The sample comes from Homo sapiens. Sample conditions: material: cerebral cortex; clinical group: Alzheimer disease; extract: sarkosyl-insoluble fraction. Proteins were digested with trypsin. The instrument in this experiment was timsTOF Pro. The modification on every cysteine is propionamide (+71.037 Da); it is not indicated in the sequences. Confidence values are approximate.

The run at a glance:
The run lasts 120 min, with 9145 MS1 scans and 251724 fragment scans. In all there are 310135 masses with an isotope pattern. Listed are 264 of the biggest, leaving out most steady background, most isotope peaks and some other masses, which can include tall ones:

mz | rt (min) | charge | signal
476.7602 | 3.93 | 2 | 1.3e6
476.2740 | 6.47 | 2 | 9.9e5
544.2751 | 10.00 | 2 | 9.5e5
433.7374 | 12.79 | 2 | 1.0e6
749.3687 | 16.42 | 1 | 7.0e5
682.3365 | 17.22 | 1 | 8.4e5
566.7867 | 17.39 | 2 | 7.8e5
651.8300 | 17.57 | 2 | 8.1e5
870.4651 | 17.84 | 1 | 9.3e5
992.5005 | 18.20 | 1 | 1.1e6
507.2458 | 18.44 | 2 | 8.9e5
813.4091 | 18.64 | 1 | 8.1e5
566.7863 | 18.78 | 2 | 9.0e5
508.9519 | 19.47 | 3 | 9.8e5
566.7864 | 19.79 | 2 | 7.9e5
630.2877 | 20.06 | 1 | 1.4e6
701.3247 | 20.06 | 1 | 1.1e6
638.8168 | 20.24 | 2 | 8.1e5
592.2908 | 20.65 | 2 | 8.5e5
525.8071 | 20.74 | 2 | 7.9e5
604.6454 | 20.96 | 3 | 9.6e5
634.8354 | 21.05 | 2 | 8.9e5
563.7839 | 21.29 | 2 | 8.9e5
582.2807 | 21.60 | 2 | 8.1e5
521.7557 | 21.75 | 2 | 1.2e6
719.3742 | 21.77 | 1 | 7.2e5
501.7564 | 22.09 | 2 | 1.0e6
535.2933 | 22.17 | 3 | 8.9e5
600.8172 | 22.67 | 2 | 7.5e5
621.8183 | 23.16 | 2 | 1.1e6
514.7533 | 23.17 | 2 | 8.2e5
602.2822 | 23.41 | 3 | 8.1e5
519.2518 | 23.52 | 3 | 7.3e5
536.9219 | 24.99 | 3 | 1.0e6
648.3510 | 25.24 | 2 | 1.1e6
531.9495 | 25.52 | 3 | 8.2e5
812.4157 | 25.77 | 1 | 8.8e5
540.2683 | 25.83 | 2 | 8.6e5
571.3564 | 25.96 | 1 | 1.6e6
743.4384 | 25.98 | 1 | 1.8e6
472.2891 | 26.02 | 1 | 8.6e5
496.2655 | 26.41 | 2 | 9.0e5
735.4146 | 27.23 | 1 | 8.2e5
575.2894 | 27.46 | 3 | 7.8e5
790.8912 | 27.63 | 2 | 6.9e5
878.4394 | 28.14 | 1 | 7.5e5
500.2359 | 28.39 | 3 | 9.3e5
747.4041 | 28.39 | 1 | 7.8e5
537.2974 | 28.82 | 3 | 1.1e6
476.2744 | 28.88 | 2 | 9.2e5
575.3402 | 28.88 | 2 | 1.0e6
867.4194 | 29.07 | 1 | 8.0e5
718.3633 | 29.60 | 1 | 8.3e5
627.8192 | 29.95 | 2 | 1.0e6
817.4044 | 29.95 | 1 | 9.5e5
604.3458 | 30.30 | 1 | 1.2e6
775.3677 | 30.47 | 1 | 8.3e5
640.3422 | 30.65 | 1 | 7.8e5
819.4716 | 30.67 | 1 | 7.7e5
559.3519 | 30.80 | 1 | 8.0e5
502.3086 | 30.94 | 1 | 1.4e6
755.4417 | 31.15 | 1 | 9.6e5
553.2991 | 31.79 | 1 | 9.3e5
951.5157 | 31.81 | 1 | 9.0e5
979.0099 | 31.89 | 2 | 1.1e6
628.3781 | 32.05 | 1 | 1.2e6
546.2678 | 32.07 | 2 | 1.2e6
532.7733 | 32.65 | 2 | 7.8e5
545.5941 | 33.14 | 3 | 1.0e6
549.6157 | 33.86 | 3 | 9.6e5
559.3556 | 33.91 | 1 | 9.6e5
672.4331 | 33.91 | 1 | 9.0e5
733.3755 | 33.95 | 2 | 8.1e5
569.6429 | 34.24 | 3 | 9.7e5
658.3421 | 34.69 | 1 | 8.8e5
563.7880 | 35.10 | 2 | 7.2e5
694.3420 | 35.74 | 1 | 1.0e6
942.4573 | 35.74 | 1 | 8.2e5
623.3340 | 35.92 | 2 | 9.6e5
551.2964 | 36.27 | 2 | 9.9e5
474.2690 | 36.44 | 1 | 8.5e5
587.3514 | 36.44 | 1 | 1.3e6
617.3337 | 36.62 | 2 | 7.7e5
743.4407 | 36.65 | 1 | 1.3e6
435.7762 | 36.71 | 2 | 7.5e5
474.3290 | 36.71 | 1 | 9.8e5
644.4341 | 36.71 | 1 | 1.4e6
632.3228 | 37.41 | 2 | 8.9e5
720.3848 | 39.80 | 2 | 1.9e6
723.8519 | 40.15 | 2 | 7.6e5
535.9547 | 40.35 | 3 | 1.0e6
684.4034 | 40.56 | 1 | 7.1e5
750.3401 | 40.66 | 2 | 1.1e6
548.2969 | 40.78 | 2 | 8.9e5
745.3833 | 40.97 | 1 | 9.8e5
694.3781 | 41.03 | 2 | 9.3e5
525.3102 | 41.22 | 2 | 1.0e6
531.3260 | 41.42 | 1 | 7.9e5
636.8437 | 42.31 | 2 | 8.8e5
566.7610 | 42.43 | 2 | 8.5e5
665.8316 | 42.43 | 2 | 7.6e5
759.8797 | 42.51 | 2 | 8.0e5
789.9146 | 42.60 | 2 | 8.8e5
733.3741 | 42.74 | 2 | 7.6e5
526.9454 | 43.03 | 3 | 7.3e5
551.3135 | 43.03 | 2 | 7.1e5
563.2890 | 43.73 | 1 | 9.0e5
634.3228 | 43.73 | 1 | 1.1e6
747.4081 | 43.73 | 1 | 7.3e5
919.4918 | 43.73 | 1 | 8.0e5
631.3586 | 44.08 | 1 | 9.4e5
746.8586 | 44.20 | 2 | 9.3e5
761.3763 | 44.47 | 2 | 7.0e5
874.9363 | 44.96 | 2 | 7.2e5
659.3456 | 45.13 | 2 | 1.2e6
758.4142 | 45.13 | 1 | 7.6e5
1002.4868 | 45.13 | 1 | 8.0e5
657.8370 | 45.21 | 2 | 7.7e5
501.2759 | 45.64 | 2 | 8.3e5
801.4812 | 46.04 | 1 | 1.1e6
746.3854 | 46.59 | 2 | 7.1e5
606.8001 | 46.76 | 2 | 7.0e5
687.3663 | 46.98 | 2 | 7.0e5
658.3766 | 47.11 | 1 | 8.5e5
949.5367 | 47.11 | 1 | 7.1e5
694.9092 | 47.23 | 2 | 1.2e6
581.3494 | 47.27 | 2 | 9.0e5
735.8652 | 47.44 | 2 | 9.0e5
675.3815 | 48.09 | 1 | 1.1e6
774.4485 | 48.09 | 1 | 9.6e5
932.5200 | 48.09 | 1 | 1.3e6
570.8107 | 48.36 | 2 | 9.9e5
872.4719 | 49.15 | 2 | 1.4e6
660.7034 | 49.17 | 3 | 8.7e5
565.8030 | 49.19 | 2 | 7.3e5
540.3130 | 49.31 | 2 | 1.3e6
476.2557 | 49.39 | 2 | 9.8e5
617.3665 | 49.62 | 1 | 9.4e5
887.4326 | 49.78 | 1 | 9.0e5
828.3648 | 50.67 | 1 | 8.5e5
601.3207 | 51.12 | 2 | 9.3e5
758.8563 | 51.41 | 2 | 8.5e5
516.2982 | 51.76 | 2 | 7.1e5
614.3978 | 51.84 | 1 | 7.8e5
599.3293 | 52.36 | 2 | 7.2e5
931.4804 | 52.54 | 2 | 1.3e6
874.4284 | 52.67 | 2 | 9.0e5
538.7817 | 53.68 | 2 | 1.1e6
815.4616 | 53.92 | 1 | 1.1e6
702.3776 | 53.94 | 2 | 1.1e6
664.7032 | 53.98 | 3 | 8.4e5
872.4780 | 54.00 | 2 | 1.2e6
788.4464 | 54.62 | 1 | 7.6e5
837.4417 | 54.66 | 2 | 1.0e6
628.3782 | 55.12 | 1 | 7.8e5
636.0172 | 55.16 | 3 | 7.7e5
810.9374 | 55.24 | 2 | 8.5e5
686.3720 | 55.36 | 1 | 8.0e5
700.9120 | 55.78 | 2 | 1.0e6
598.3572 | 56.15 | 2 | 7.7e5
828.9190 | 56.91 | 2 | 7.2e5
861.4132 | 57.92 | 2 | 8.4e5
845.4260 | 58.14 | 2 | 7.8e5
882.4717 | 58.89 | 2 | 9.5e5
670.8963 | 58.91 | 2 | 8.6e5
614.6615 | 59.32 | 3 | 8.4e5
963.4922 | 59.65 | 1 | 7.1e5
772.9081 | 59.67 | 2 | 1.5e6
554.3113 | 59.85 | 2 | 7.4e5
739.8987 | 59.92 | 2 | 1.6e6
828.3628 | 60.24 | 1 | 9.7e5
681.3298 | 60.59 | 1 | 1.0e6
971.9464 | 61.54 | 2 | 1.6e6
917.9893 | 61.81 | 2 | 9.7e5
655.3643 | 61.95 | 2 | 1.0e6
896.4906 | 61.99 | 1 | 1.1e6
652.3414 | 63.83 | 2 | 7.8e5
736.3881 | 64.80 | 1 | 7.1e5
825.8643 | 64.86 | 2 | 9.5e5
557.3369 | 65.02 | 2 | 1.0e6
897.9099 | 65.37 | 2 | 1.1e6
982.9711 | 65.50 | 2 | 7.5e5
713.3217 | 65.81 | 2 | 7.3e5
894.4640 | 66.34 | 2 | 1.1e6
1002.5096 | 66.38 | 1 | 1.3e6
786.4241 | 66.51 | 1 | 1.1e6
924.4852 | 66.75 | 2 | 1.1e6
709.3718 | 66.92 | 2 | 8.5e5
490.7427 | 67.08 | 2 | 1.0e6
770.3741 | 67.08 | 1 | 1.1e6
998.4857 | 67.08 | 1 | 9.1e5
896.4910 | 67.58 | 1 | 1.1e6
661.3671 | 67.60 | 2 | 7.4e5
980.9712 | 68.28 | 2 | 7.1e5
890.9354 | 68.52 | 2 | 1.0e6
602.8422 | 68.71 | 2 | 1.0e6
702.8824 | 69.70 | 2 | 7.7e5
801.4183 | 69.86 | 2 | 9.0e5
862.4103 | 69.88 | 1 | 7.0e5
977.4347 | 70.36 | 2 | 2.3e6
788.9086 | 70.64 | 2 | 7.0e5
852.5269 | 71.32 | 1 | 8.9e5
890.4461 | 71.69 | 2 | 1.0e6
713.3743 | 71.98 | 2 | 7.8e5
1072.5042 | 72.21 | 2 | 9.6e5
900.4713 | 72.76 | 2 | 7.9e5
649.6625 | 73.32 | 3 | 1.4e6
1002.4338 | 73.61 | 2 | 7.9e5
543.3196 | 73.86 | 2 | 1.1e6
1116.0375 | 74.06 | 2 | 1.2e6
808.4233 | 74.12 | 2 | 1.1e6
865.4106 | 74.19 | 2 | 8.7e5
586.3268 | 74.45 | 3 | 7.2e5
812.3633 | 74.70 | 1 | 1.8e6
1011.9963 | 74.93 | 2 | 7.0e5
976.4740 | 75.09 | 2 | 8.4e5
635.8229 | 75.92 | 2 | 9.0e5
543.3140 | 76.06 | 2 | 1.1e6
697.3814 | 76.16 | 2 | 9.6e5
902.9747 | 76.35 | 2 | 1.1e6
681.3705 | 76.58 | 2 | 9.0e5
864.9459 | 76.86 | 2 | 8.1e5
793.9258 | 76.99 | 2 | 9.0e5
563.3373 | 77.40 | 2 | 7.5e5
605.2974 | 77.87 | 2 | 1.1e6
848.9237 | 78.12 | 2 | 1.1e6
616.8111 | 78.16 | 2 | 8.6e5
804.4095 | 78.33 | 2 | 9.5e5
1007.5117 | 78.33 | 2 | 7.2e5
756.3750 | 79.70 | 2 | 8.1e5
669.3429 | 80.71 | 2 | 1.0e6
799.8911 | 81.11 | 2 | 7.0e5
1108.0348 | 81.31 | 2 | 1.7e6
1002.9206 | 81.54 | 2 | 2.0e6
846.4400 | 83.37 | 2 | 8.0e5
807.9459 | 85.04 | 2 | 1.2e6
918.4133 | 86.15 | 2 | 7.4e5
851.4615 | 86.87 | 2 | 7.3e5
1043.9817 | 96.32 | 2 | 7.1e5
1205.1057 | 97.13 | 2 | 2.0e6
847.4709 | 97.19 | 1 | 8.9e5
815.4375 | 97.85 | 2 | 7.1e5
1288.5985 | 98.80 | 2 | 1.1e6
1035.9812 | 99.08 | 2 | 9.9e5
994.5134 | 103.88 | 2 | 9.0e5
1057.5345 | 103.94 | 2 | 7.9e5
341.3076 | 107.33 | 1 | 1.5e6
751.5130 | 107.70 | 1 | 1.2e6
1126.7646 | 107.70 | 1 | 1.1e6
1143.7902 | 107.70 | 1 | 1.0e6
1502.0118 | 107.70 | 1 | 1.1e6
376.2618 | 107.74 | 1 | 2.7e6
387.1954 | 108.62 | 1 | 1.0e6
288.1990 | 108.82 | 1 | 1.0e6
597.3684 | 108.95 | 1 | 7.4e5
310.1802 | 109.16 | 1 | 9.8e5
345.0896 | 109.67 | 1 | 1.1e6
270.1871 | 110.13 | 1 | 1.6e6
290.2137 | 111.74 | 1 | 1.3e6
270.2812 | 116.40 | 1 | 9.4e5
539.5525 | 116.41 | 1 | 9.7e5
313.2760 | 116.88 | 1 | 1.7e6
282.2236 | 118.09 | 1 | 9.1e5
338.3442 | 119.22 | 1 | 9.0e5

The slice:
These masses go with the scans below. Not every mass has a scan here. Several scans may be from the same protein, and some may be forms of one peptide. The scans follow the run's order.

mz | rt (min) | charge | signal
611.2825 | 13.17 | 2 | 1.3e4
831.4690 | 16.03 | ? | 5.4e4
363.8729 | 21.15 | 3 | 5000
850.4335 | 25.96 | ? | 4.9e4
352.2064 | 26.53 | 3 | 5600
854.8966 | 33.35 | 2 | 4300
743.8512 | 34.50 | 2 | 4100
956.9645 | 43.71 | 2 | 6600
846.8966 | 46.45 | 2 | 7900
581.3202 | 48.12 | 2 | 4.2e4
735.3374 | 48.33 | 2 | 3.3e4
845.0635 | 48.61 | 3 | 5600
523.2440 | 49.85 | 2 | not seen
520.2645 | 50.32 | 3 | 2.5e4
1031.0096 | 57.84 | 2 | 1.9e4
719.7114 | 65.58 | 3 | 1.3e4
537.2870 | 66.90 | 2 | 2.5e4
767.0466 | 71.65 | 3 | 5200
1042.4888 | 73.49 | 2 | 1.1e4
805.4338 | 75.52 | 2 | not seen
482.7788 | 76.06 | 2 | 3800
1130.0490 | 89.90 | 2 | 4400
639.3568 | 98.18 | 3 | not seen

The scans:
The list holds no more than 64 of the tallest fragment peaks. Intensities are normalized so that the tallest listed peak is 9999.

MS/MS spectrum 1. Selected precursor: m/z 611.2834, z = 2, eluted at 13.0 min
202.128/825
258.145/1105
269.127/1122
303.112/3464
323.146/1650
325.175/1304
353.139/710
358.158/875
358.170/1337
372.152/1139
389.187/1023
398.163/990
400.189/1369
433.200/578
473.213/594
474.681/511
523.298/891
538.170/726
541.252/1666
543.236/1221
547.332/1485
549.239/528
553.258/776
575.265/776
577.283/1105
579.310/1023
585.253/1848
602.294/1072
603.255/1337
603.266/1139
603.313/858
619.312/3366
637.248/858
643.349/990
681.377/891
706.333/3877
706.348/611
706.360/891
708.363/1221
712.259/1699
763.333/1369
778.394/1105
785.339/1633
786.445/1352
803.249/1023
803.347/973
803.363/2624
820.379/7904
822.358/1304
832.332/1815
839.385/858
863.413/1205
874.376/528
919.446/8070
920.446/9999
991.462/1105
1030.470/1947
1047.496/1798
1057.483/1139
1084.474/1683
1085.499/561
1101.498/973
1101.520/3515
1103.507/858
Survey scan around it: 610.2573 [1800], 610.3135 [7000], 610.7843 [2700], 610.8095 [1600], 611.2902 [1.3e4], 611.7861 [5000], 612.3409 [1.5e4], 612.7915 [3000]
Fragment annotation:
y3	433.200
y5	619.312
y6	706.333
y7	820.379
y8	919.446
y9	1047.496
b2	303.112
b5	603.255
y7-17	803.347
y9-17	1030.470
b5-18	585.253
internal VEE	358.158
Sequences that fit:
1) CQVNSSVEER (0.99)
From: Anillin (ANLN, Q9NQW6)

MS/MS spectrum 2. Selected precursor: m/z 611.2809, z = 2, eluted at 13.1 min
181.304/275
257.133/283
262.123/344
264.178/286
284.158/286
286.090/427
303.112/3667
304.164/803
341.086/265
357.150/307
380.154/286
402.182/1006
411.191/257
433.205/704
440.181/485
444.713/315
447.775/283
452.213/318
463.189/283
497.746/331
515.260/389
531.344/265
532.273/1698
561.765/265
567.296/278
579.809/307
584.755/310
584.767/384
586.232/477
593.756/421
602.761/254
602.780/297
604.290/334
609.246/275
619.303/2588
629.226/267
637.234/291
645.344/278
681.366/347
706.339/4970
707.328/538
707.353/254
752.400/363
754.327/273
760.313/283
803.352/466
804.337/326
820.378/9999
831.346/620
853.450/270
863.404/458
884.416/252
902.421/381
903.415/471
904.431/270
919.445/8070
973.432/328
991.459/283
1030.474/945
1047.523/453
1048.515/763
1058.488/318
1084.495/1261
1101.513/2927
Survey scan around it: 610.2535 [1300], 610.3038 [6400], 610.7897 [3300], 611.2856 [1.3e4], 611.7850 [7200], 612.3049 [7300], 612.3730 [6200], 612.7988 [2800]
The same precursor as scan 1 and at about the same time. Recurring here: that scan's b2, y3, y5, y6, y7 and y8.
Fragment annotation:
y2	304.164
y3	433.205
y4	532.273
y5	619.303
y6	706.339
y7	820.378
y8	919.445
y9	1047.523
b2	303.112
b3	402.182
y7-17	803.352
y8-17	902.421
y9-17	1030.474
y9-18(2+)	515.260
b2-17	286.090
b5-17	586.232
precursor-17(2+)	602.761
Sequences that fit:
1) CQVNSSVEER (0.99)
From: Anillin (ANLN, Q9NQW6)

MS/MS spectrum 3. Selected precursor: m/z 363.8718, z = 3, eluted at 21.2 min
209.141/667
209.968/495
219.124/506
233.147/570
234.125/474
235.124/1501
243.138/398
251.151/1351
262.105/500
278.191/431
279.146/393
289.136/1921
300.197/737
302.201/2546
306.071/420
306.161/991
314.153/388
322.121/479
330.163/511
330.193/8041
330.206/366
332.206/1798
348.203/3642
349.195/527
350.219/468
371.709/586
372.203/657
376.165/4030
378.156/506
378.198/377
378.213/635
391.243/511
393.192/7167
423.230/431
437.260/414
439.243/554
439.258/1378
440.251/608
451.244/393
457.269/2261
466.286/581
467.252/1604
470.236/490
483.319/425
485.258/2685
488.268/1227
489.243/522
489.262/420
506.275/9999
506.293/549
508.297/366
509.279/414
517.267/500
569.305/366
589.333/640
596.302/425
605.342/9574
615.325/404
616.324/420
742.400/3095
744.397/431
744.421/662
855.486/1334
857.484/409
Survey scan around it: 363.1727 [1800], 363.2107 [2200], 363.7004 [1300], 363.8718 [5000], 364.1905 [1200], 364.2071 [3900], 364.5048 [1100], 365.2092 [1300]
Fragment annotation:
y2	306.161
y3	393.192
y4	506.275
y5	605.342
y6	742.400
y6(2+)	371.709
y7	855.486
b2	235.124
b3	348.203
b4	485.258
b4(2+)	243.138
y2-17	289.136
y3-17	376.165
y4-18	488.268
y4-17	489.243
b3-18	330.193
b4-18	467.252
b4-18(2+)	234.125
a4	457.269
internal LH	251.151
internal LHV	350.219
Sequences that fit:
1) HPLHVISMR (0.99)
From: Mitochondrial carrier homolog 1 (MTCH1, Q9NZJ7)

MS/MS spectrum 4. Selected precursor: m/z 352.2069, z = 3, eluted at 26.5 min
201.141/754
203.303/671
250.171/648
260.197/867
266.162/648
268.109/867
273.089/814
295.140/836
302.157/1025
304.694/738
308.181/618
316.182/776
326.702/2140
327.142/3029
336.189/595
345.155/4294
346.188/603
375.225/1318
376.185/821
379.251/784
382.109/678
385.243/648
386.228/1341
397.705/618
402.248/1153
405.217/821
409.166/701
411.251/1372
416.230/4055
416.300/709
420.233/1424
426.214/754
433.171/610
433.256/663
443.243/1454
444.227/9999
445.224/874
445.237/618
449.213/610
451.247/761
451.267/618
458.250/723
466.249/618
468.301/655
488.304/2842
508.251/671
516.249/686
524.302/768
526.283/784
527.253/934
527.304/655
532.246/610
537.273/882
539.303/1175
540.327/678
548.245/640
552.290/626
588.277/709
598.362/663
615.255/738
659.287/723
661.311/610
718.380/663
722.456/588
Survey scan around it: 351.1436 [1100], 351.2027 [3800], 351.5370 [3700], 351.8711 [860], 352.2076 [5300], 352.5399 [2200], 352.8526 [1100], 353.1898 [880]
Fragment annotation:
y2	260.197
y3	375.225
y4	488.304
b2	266.162
b4	420.233
y7-18(2+)	386.228
b3-17	346.188
Sequences that fit:
1) HKPGFLDLK (0.90)
From: Talin-2 (TLN2, Q9Y4G6)

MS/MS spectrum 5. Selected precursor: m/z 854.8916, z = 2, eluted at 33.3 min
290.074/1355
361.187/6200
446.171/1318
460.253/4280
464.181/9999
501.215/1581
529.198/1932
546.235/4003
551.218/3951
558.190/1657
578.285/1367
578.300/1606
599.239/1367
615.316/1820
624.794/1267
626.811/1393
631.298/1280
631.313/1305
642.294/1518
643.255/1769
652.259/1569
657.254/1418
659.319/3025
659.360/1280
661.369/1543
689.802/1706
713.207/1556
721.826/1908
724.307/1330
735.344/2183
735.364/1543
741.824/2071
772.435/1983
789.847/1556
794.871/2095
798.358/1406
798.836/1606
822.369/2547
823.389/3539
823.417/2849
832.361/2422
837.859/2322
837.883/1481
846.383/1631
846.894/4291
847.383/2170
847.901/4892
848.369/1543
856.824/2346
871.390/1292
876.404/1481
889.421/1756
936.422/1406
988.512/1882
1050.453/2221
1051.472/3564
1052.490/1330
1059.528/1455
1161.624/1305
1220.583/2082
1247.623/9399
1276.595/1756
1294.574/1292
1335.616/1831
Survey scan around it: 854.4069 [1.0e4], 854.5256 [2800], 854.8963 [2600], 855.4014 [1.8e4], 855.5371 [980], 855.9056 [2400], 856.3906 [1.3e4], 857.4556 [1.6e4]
Fragment annotation:
y3	361.187
y4	460.253
y7	735.344
y8	822.369
y9	936.422
y10	1050.453
y12	1220.583
y15(2+)	798.358
b5	546.235
b6	659.319
y6-17	631.298
y15-17(2+)	789.847
b5-17	529.198
b6-17	642.294
precursor-17(2+)	846.383
Sequences that fit:
1) INM(ox)NGINNSSGMVDAR (0.99)
From: Ubiquitin-conjugating enzyme E2 variant 2 (UBE2V2, Q15819)

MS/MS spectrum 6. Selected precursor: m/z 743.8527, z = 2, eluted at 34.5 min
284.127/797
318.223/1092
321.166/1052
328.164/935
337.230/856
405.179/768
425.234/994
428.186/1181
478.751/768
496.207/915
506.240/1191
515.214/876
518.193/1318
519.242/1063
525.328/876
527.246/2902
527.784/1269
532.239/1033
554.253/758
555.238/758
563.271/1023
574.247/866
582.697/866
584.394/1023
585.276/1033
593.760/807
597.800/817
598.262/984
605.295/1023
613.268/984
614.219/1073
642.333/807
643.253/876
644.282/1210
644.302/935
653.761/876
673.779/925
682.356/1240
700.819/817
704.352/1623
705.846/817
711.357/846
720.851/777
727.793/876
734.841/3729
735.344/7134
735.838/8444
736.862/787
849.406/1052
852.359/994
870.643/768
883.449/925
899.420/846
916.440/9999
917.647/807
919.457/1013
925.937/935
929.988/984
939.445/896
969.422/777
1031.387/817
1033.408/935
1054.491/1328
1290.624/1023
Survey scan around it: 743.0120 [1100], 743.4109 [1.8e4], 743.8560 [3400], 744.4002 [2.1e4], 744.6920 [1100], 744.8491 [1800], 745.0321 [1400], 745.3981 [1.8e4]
Fragment annotation:
y5	605.295
y6	704.352
y8	916.440
y9(2+)	527.246
y11(2+)	644.302
y8-17	899.420
b11-18(2+)	598.262
precursor-18(2+)	734.841
precursor-17(2+)	735.344
internal PDVSDE	643.253
Sequences that fit:
1) QASFHPDVSDEVR (0.90)
From: Talin-2 (TLN2, Q9Y4G6)

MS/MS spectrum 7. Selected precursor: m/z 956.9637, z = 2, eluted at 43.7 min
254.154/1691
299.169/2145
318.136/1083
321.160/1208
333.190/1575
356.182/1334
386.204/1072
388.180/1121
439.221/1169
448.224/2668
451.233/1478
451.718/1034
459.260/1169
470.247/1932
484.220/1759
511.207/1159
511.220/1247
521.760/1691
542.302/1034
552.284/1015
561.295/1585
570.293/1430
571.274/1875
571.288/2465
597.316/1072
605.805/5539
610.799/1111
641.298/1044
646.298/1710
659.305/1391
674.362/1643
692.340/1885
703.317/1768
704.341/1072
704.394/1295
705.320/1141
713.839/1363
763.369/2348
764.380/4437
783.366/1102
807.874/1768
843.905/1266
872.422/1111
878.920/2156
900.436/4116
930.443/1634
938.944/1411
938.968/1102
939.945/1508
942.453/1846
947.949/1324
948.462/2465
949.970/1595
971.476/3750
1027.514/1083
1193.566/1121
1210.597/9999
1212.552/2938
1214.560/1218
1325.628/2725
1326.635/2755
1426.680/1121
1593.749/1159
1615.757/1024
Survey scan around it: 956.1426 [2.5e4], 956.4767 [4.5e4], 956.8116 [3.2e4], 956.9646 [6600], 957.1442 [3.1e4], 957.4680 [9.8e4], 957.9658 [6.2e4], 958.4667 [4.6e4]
Fragment annotation:
y3	333.190
y5	561.295
y6	692.340
y7	763.369
y8	900.436
y9	971.476
y10(2+)	521.760
y12	1210.597
y12(2+)	605.805
y13	1325.628
y14	1426.680
y14(2+)	713.839
y16(2+)	807.874
y18(2+)	878.920
b4	299.169
b5	386.204
b8	703.317
b11	942.453
y12-17	1193.566
y14-17(2+)	705.320
b7-18	570.293
precursor-18(2+)	947.949
precursor-17(2+)	948.462
y13 isotope	1326.635
Sequences that fit:
1) GVAASTTDPAAAHAMLDSAR (0.99)
From: Talin-2 (TLN2, Q9Y4G6)

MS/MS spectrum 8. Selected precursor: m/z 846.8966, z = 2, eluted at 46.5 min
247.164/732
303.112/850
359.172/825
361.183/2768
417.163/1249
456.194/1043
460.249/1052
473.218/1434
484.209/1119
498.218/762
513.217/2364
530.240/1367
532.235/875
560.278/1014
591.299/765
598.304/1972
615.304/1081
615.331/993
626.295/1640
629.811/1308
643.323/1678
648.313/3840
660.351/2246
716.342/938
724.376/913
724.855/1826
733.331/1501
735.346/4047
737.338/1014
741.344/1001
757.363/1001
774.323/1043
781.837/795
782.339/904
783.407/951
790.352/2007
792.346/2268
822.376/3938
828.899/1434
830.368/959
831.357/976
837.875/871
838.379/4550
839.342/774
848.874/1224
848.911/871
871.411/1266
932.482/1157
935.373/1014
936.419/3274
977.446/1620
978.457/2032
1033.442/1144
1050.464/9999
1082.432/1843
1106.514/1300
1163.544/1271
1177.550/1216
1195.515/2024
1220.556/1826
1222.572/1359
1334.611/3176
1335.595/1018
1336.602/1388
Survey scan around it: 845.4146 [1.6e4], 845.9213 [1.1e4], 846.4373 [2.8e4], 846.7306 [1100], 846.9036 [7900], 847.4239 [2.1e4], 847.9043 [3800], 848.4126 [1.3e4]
Against scan 5, this peptide measures about 15.99 Da lighter. Shared peaks include scan 5's y3, y4, y7, y8, y9, y10 and y12. Moved by the same mass, divided by the ion's charge: that scan's b5 to 530.240, b6 to 643.323, y15(2+) to 790.352.
Fragment annotation:
y3	361.183
y4	460.249
y5	591.299
y6	648.313
y7	735.346
y8	822.376
y9	936.419
y10	1050.464
y11	1163.544
y12	1220.556
y13	1334.611
y14(2+)	733.331
y15(2+)	790.352
b3	359.172
b4	473.218
b5	530.240
b6	643.323
b7	757.363
b8	871.411
y10-17	1033.442
y15-17(2+)	781.837
b4-17	456.194
b5-17	513.217
b6-17	626.295
a6	615.331
precursor-17(2+)	838.379
internal MNG	303.112
y15-17(2+) isotope	782.339
Sequences that fit:
1) INMNGINNSSGMVDAR (0.99)
From: Ubiquitin-conjugating enzyme E2 variant 2 (UBE2V2, Q15819)

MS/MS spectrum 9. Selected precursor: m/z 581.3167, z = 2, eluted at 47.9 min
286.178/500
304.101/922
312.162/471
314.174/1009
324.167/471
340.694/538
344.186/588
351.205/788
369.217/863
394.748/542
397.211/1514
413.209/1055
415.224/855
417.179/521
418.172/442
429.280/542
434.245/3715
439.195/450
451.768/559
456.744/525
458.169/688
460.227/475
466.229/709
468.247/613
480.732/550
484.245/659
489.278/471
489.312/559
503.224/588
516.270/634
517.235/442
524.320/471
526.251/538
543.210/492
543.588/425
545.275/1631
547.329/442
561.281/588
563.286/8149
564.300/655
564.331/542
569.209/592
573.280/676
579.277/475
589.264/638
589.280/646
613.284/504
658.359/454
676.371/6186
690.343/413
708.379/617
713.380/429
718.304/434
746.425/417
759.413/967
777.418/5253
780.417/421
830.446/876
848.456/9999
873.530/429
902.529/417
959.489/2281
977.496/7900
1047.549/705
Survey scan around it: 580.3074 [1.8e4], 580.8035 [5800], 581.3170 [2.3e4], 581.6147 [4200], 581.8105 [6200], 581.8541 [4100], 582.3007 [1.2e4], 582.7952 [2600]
Fragment annotation:
y3	434.245
y4	563.286
y5	676.371
y6	777.418
y7	848.456
y8	977.496
b3	314.174
y4-18	545.275
y5-18	658.359
y6-18	759.413
y7-18	830.446
y8-18	959.489
b5-18	468.247
a3	286.178
internal IEC	417.179
Sequences that fit:
1) ALEATIECIK (0.99)
From: Talin-2 (TLN2, Q9Y4G6)

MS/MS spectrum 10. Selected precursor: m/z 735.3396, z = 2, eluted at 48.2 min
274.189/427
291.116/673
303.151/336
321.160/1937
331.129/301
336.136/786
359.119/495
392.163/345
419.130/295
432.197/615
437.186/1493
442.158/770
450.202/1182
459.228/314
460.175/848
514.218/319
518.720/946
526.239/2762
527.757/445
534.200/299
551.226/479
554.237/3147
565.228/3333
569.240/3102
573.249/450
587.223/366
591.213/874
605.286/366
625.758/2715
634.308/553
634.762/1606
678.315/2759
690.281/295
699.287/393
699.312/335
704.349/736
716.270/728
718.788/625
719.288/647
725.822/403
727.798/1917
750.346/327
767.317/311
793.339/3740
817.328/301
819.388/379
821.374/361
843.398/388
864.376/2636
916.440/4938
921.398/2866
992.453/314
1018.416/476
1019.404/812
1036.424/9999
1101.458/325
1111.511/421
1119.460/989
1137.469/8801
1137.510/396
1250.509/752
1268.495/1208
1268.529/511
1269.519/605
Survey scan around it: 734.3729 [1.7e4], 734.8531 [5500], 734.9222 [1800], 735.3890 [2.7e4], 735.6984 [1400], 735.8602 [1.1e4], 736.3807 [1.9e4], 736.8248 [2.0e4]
Against scan 6, the neutral mass is about 17.03 Da lighter. Recurring here: scan 6's y5, y6 and y8.
Fragment annotation:
y2	274.189
y5	605.286
y6	704.349
y7	819.388
y8	916.440
b5	554.237
y8-17(2+)	450.202
a5	526.239
Sequences that fit:
1) (pyro)-QASFHPDVSDEVR (0.90)
From: Talin-2 (TLN2, Q9Y4G6)

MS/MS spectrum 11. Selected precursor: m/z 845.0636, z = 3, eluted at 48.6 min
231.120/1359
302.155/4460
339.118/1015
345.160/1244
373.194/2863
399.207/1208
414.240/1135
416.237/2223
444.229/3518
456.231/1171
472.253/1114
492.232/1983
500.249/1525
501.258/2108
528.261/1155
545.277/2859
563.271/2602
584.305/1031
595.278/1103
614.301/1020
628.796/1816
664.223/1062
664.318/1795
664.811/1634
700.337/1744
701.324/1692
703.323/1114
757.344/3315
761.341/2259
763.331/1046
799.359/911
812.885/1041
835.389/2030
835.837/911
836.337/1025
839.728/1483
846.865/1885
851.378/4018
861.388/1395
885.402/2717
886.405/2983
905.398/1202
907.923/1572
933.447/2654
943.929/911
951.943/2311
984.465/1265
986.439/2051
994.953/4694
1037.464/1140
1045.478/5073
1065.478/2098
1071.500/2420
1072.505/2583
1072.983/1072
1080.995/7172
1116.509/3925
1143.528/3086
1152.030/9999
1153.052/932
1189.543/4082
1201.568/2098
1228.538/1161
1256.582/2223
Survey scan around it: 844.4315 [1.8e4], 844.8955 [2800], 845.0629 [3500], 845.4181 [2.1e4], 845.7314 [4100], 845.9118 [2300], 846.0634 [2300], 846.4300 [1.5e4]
Fragment annotation:
y4	492.232
y5	563.271
y6	700.337
y7	757.344
y8	885.402
y9	984.465
y10	1071.500
y12	1256.582
y12(2+)	628.796
y13(2+)	664.318
y16(2+)	851.378
y17(2+)	907.923
y19(2+)	994.953
y20(2+)	1045.478
y21(2+)	1080.995
y22(2+)	1116.509
y23(2+)	1152.030
y24(2+)	1201.568
b2	231.120
b3	302.155
b4	373.194
b5	444.229
b6	545.277
y19-17(2+)	986.439
y23-17(2+)	1143.528
b7-18	614.301
b8-18	701.324
y8 isotope	886.405
y10 isotope	1072.505
Sequences that fit:
1) MVAAATSSLCEAANASVQGHASEEK (0.99)
From: Talin-2 (TLN2, Q9Y4G6)

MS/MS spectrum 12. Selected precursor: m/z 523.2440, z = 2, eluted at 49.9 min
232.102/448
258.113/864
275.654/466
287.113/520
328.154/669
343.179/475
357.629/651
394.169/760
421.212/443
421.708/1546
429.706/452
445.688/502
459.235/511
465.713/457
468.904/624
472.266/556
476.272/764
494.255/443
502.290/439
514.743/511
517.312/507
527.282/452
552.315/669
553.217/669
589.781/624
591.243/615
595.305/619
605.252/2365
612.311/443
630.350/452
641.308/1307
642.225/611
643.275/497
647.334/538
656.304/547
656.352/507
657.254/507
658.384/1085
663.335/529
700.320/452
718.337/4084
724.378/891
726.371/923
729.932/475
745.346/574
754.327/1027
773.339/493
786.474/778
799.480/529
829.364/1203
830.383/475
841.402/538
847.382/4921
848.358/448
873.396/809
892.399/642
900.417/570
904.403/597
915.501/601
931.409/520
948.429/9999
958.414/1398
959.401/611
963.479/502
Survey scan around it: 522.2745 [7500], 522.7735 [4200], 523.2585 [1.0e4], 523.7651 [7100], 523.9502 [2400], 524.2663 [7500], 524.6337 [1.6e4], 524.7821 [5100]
Fragment annotation:
y5	605.252
y6	718.337
y7	847.382
y8	948.429
b3	328.154
b6	726.371
b7	841.402
b7(2+)	421.212
y6-18	700.320
y7-18	829.364
y8-17	931.409
y8-18(2+)	465.713
Sequences that fit:
1) PTELREDEG (0.99)
From: Talin-2 (TLN2, Q9Y4G6)

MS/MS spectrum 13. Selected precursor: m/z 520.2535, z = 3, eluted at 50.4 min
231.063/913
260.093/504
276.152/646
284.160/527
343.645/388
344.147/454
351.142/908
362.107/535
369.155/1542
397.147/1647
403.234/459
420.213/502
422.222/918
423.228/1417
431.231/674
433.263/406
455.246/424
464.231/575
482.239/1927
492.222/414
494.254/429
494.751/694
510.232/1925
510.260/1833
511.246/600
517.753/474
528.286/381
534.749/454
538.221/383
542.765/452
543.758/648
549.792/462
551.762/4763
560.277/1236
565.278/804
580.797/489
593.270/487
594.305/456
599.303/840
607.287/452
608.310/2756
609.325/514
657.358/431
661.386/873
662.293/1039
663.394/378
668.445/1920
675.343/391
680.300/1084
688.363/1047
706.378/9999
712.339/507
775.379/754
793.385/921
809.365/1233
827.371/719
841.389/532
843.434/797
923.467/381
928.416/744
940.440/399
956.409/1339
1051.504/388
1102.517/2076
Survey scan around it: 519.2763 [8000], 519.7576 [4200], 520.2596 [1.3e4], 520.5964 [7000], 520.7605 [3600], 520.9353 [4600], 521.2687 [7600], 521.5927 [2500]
Fragment annotation:
y2	276.152
y3	423.228
y4	510.260
y5	609.325
y6	706.378
y7	843.434
y7(2+)	422.222
y9(2+)	494.254
y10	1102.517
y10(2+)	551.762
y11(2+)	608.310
b2	231.063
b3	344.147
y6-18	688.363
y10-18(2+)	542.765
y11-18(2+)	599.303
internal PVS	284.160
internal N(deam)GSH	397.147
internal PVSF	431.231
Sequences that fit:
1) DDILN(deam)GSHPVSFEK (0.99)
From: Talin-2 (TLN2, Q9Y4G6)

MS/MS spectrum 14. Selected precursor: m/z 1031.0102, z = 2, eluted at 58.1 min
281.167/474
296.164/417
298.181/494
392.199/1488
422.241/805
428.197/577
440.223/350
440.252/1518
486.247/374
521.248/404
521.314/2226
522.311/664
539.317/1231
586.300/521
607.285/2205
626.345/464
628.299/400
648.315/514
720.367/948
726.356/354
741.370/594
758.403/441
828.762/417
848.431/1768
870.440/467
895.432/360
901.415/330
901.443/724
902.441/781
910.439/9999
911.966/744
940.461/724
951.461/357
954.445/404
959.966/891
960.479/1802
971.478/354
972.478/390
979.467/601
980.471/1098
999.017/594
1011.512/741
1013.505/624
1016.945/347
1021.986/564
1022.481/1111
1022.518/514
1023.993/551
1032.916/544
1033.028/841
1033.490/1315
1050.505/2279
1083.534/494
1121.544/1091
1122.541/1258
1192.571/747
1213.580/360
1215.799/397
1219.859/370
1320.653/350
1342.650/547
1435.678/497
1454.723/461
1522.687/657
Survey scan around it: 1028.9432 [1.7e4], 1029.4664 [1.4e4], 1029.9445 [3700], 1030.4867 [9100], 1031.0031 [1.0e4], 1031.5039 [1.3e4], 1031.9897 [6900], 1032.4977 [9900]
Fragment annotation:
y3	392.199
y5	607.285
y6	720.367
y7	848.431
y8	979.467
y9	1050.505
y10	1121.544
y11	1192.571
y12	1320.653
y13	1435.678
y14	1522.687
y17(2+)	910.439
y18(2+)	959.966
b5	440.252
b6	539.317
b7	626.345
b8	741.370
b10	940.461
b11	1011.512
b13	1213.580
b15	1454.723
y9-17	1033.490
y17-18(2+)	901.443
y18-17(2+)	951.461
b5-18	422.241
b6-18	521.314
precursor-18(2+)	1021.986
precursor-17(2+)	1022.481
y10 isotope	1122.541
Sequences that fit:
1) AAVPTVSDQAAAMQLSQCAK (0.99)
From: Talin-2 (TLN2, Q9Y4G6)

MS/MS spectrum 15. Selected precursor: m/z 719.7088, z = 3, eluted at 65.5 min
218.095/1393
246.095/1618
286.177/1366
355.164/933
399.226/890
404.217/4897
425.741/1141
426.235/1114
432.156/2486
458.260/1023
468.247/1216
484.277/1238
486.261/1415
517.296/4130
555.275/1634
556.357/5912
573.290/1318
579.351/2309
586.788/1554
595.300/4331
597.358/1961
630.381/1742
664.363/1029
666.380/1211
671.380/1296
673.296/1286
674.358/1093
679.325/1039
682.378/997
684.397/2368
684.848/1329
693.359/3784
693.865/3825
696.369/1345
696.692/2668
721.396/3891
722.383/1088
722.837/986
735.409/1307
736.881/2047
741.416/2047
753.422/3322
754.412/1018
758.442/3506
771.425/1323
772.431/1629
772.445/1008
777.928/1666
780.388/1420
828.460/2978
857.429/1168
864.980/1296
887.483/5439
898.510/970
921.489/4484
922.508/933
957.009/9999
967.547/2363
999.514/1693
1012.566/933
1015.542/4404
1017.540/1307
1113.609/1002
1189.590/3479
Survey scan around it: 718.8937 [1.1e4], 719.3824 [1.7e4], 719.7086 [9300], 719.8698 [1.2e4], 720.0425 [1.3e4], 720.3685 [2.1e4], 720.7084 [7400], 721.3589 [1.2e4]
Fragment annotation:
y4	404.217
y5	517.296
y6	630.381
y7	758.442
y8	887.483
y9	1015.542
y10	1189.590
y10(2+)	595.300
y12(2+)	693.359
y13(2+)	736.881
y14(2+)	780.388
b3	286.177
b5	484.277
b6	597.358
b7	684.397
b8	771.425
b10	967.547
y7-17	741.416
y10-17(2+)	586.788
y12-17(2+)	684.848
b6-18	579.351
b7-18	666.380
b8-18	753.422
internal SPTI	399.226
internal CQE	432.156
y12(2+) isotope	693.865
b8 isotope	772.431
Sequences that fit:
1) VVSPTISSPVCQEQLIEAGK at M+1 (0.90)
From: Talin-2 (TLN2, Q9Y4G6)

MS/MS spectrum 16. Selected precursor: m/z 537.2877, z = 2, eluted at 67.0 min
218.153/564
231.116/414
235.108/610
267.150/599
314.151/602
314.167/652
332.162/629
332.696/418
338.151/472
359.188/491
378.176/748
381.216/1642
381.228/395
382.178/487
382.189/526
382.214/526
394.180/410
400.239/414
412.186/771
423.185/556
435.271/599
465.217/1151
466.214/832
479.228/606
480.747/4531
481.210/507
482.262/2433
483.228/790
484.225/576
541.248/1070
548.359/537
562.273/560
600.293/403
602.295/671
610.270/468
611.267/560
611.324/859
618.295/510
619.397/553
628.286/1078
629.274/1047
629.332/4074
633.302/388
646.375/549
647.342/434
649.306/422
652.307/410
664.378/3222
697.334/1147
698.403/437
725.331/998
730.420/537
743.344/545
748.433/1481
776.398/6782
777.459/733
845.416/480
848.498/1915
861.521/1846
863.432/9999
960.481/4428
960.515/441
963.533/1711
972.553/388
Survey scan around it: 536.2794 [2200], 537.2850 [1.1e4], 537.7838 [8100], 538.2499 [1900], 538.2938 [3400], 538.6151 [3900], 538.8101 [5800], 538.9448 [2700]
Fragment annotation:
y2	218.153
y3	381.216
y4	482.262
y5	629.332
y6	776.398
y7	863.432
y8	960.481
y8(2+)	480.747
y5-18	611.324
y7-18	845.416
internal SF	235.108
internal PSF-18	314.151
internal PSF	332.162
internal SFF	382.178
internal FTY-18	394.180
internal FTY	412.186
internal PSFF	479.228
internal SFFT	483.228
internal PSFFTY	743.344
Sequences that fit:
1) LPSFFTYAK (0.99)
From: Mitochondrial carrier homolog 1 (MTCH1, Q9NZJ7)

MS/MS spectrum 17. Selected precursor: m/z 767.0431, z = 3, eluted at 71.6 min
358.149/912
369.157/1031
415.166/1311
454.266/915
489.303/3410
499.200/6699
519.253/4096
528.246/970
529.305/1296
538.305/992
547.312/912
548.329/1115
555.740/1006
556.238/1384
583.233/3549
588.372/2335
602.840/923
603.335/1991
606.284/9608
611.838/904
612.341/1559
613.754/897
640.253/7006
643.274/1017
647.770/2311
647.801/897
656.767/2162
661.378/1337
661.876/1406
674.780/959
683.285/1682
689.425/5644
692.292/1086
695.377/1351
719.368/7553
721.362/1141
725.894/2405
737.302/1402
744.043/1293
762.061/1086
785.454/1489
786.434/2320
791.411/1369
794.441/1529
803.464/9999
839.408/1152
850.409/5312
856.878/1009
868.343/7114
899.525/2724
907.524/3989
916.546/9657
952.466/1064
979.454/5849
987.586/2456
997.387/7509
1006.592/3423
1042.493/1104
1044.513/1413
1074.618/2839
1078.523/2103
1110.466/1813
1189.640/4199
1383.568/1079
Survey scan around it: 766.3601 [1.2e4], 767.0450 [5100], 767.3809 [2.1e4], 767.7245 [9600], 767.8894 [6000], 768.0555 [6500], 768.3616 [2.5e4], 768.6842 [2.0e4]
Fragment annotation:
y4	489.303
y5	588.372
y6	689.425
y7	803.464
y8	916.546
y9	987.586
y10	1074.618
y11	1189.640
b5	583.233
b6	640.253
b7	737.302
b7(2+)	369.157
b8	868.343
b9	997.387
b9(2+)	499.200
b10	1110.466
b10(2+)	555.740
b12(2+)	656.767
b13	1383.568
b13(2+)	692.292
y7-18	785.454
y7-17	786.434
y8-17	899.525
y10-17(2+)	529.305
b12-18(2+)	647.770
b13-18(2+)	683.285
internal GPME	415.166
b10(2+) isotope	556.238
Sequences that fit:
1) AHEACGPMEIDSALNTVQTLK (0.99)
From: Talin-2 (TLN2, Q9Y4G6)
Probably mixed in: VLSKPPEGVVSEVEMLSSQER, charge 3, m/z 767.40; its peaks: y4 519.253, y5 606.284, y6 719.368, y7 850.409, b9 907.524, y8 979.454, b10 1006.592, y9 1078.523

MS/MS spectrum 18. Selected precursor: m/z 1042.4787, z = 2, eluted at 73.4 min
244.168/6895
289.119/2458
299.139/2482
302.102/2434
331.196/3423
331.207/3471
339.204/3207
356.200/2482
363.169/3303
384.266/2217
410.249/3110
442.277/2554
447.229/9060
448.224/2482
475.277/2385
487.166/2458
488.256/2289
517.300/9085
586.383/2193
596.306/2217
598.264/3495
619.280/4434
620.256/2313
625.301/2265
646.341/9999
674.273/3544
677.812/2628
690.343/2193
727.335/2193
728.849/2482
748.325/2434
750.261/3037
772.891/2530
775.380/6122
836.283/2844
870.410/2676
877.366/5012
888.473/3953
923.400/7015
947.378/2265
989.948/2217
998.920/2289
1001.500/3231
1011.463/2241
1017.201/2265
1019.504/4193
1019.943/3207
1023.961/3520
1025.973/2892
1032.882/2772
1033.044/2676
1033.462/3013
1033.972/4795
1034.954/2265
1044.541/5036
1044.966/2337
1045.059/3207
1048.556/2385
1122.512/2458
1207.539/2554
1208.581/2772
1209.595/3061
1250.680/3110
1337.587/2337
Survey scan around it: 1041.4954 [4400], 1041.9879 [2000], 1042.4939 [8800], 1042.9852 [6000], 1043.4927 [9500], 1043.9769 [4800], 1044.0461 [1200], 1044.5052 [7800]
Fragment annotation:
y2	244.168
y3	331.196
y5	517.300
y6	646.341
y7	775.380
y8	888.473
y9	1019.504
b4	447.229
b6	619.280
b7	748.325
b8	877.366
y9-18	1001.500
precursor-18(2+)	1033.462
precursor-17(2+)	1033.972
internal EGD	302.102
Sequences that fit:
1) FGLEGDEESTMLEESVSPK (0.99)
From: Talin-2 (TLN2, Q9Y4G6)

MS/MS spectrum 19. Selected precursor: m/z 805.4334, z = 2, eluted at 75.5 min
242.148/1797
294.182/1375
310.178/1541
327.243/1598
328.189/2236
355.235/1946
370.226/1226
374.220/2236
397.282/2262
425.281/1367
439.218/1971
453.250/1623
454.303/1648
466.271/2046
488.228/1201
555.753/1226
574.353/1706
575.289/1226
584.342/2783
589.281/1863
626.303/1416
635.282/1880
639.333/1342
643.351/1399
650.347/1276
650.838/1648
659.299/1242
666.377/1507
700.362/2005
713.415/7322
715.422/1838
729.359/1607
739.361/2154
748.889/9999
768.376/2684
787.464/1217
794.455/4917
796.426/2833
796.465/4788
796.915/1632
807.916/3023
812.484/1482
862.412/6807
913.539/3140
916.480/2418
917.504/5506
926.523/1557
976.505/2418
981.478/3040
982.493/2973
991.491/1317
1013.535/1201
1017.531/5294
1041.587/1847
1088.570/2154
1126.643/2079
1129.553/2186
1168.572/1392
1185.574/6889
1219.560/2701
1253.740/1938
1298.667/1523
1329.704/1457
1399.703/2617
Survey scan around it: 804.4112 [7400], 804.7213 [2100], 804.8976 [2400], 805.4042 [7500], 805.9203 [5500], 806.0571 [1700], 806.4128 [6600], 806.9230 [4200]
Fragment annotation:
y2	310.178
y3	439.218
y5	639.333
y6	768.376
y8	981.478
y10	1185.574
y11	1298.667
y12	1399.703
y12(2+)	700.362
y13(2+)	748.889
b4	425.281
y10-17	1168.572
b3-18	294.182
a4	397.282
precursor-18(2+)	796.426
precursor-17(2+)	796.915
Sequences that fit:
1) IPTIGFNVETVEYK (0.99)
From: ADP-ribosylation factor 1 (ARF1, P84077) (or a close relative)

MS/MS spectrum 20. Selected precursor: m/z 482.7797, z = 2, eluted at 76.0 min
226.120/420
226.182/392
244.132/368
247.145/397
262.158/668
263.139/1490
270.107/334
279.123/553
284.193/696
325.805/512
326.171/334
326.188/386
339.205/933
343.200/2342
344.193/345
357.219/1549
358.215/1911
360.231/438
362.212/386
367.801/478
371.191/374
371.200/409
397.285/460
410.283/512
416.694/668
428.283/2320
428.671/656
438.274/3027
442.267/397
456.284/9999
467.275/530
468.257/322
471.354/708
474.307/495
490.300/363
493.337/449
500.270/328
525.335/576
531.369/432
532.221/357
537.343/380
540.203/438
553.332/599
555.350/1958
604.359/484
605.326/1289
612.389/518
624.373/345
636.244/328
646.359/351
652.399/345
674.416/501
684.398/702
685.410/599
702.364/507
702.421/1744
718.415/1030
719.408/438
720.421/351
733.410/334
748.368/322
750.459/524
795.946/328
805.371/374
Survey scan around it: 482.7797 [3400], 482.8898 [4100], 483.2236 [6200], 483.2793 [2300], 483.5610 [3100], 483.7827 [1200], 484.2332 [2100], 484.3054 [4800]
Fragment annotation:
y2	263.139
y3	362.212
y4	490.300
y5	605.326
y6	718.415
b2	247.145
b3	360.231
b6	702.421
b6-18	684.398
b6-17(2+)	343.200
Sequences that fit:
1) FVLDKVPF (0.98)
From: Anillin (ANLN, Q9NQW6)

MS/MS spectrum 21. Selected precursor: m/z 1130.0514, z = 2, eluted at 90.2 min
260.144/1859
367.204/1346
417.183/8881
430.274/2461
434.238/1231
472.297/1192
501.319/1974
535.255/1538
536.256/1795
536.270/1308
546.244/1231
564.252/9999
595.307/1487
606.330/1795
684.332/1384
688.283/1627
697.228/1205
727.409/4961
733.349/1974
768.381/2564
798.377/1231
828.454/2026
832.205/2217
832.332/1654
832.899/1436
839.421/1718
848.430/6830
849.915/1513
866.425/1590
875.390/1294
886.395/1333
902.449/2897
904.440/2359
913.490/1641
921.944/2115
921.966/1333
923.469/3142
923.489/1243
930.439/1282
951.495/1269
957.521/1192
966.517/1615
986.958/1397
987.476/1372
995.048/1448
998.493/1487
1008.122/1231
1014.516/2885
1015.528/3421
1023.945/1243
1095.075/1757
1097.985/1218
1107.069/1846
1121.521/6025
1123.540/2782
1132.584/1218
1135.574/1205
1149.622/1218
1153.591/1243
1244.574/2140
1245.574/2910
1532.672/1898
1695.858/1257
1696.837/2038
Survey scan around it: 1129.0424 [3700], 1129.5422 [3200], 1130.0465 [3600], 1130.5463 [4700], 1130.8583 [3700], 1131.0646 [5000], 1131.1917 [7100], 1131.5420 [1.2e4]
Fragment annotation:
y4	430.274
y5	501.319
y7	727.409
y8	828.454
y10	1014.516
y12	1244.574
y17	1695.858
y17(2+)	848.430
y18(2+)	921.966
b3	417.183
b4	564.252
b8	902.449
b9	1015.528
b11	1245.574
b14	1532.672
y17-18(2+)	839.421
b4-18	546.244
a2	260.144
a4	536.256
precursor-17(2+)	1121.521
Sequences that fit:
1) CIEFPAGLIDDGETPEAAALR (0.90)
From: ADP-sugar pyrophosphatase (NUDT5, Q9UKK9)

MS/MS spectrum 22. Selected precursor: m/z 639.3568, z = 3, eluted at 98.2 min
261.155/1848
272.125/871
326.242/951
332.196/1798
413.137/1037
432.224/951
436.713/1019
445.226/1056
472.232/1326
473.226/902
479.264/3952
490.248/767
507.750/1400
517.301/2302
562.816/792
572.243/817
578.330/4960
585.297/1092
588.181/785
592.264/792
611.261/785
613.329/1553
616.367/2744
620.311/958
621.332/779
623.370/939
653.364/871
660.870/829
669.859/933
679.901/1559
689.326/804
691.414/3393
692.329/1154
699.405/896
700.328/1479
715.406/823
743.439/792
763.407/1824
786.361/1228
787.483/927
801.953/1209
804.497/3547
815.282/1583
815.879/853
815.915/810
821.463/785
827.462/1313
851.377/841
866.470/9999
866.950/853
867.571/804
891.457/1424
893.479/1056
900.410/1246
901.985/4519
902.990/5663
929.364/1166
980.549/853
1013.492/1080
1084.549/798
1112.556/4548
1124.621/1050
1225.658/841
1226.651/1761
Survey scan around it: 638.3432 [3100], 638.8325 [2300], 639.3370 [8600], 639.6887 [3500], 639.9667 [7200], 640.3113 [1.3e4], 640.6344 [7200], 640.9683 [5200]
Fragment annotation:
y2	261.155
y3	332.196
y4	479.264
y5	578.330
y6	691.414
y7	804.497
y11(2+)	623.370
y12(2+)	679.901
y14(2+)	801.953
y15(2+)	866.470
y16(2+)	901.985
b9	1013.492
b10	1112.556
b11	1225.658
b11(2+)	613.329
b12(2+)	669.859
y7-17	787.483
y16-17(2+)	893.479
b12-18(2+)	660.870
internal VLL	326.242
internal VFAN	432.224
Sequences that fit:
1) LAEDELRDAVLLVFANK (0.99)
From: ADP-ribosylation factor 1 (ARF1, P84077) (or a close relative)

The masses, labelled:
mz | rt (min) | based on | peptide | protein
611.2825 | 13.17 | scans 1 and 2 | CQVNSSVEER | ANLN
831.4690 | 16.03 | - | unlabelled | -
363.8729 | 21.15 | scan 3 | HPLHVISMR | MTCH1
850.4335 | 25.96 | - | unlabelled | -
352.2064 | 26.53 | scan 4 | HKPGFLDLK | TLN2
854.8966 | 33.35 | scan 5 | INM(ox)NGINNSSGMVDAR | UBE2V2
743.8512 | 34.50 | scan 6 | QASFHPDVSDEVR | TLN2
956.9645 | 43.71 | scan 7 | GVAASTTDPAAAHAMLDSAR | TLN2
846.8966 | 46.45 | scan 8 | INMNGINNSSGMVDAR | UBE2V2
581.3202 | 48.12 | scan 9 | ALEATIECIK | TLN2
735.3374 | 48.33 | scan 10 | (pyro)-QASFHPDVSDEVR | TLN2
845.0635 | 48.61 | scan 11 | MVAAATSSLCEAANASVQGHASEEK | TLN2
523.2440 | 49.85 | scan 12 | PTELREDEG | TLN2
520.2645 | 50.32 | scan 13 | DDILN(deam)GSHPVSFEK | TLN2
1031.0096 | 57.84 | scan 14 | AAVPTVSDQAAAMQLSQCAK | TLN2
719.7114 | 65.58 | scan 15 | VVSPTISSPVCQEQLIEAGK at M+1 | TLN2
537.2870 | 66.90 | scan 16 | LPSFFTYAK | MTCH1
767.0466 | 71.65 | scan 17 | AHEACGPMEIDSALNTVQTLK | TLN2
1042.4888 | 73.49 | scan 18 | FGLEGDEESTMLEESVSPK | TLN2
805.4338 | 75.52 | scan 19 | IPTIGFNVETVEYK | ARF1 (or a close relative)
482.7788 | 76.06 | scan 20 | FVLDKVPF | ANLN
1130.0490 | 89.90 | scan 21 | CIEFPAGLIDDGETPEAAALR | NUDT5
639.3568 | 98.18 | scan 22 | LAEDELRDAVLLVFANK | ARF1 (or a close relative)

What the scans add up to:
- Scans 1, 2 and 20: 2 peptides of Anillin (ANLN, Q9NQW6). These scans cover residues 957-964 and 978-987 of its 1124 residues.
- Scans 3 and 16: 2 peptides of Mitochondrial carrier homolog 1 (MTCH1, Q9NZJ7). These scans cover residues 129-137 and 213-221 of its 389 residues.
- Scans 4, 6, 7, 9, 10, 11, 12, 13, 14, 15, 17 and 18: 11 peptides of Talin-2 (TLN2, Q9Y4G6). These scans cover residues 223-236, 257-265, 412-430, 725-744, 1008-1027, 1043-1063, 1139-1158, 2146-2155, 2222-2234, 2400-2424 and 2534-2542 of its 2542 residues.
- Scans 19 and 22: 2 peptides of ADP-ribosylation factor 1 (ARF1, P84077). These scans cover residues 46-59 and 111-127 of its 181 residues. Each could also come from a close relative.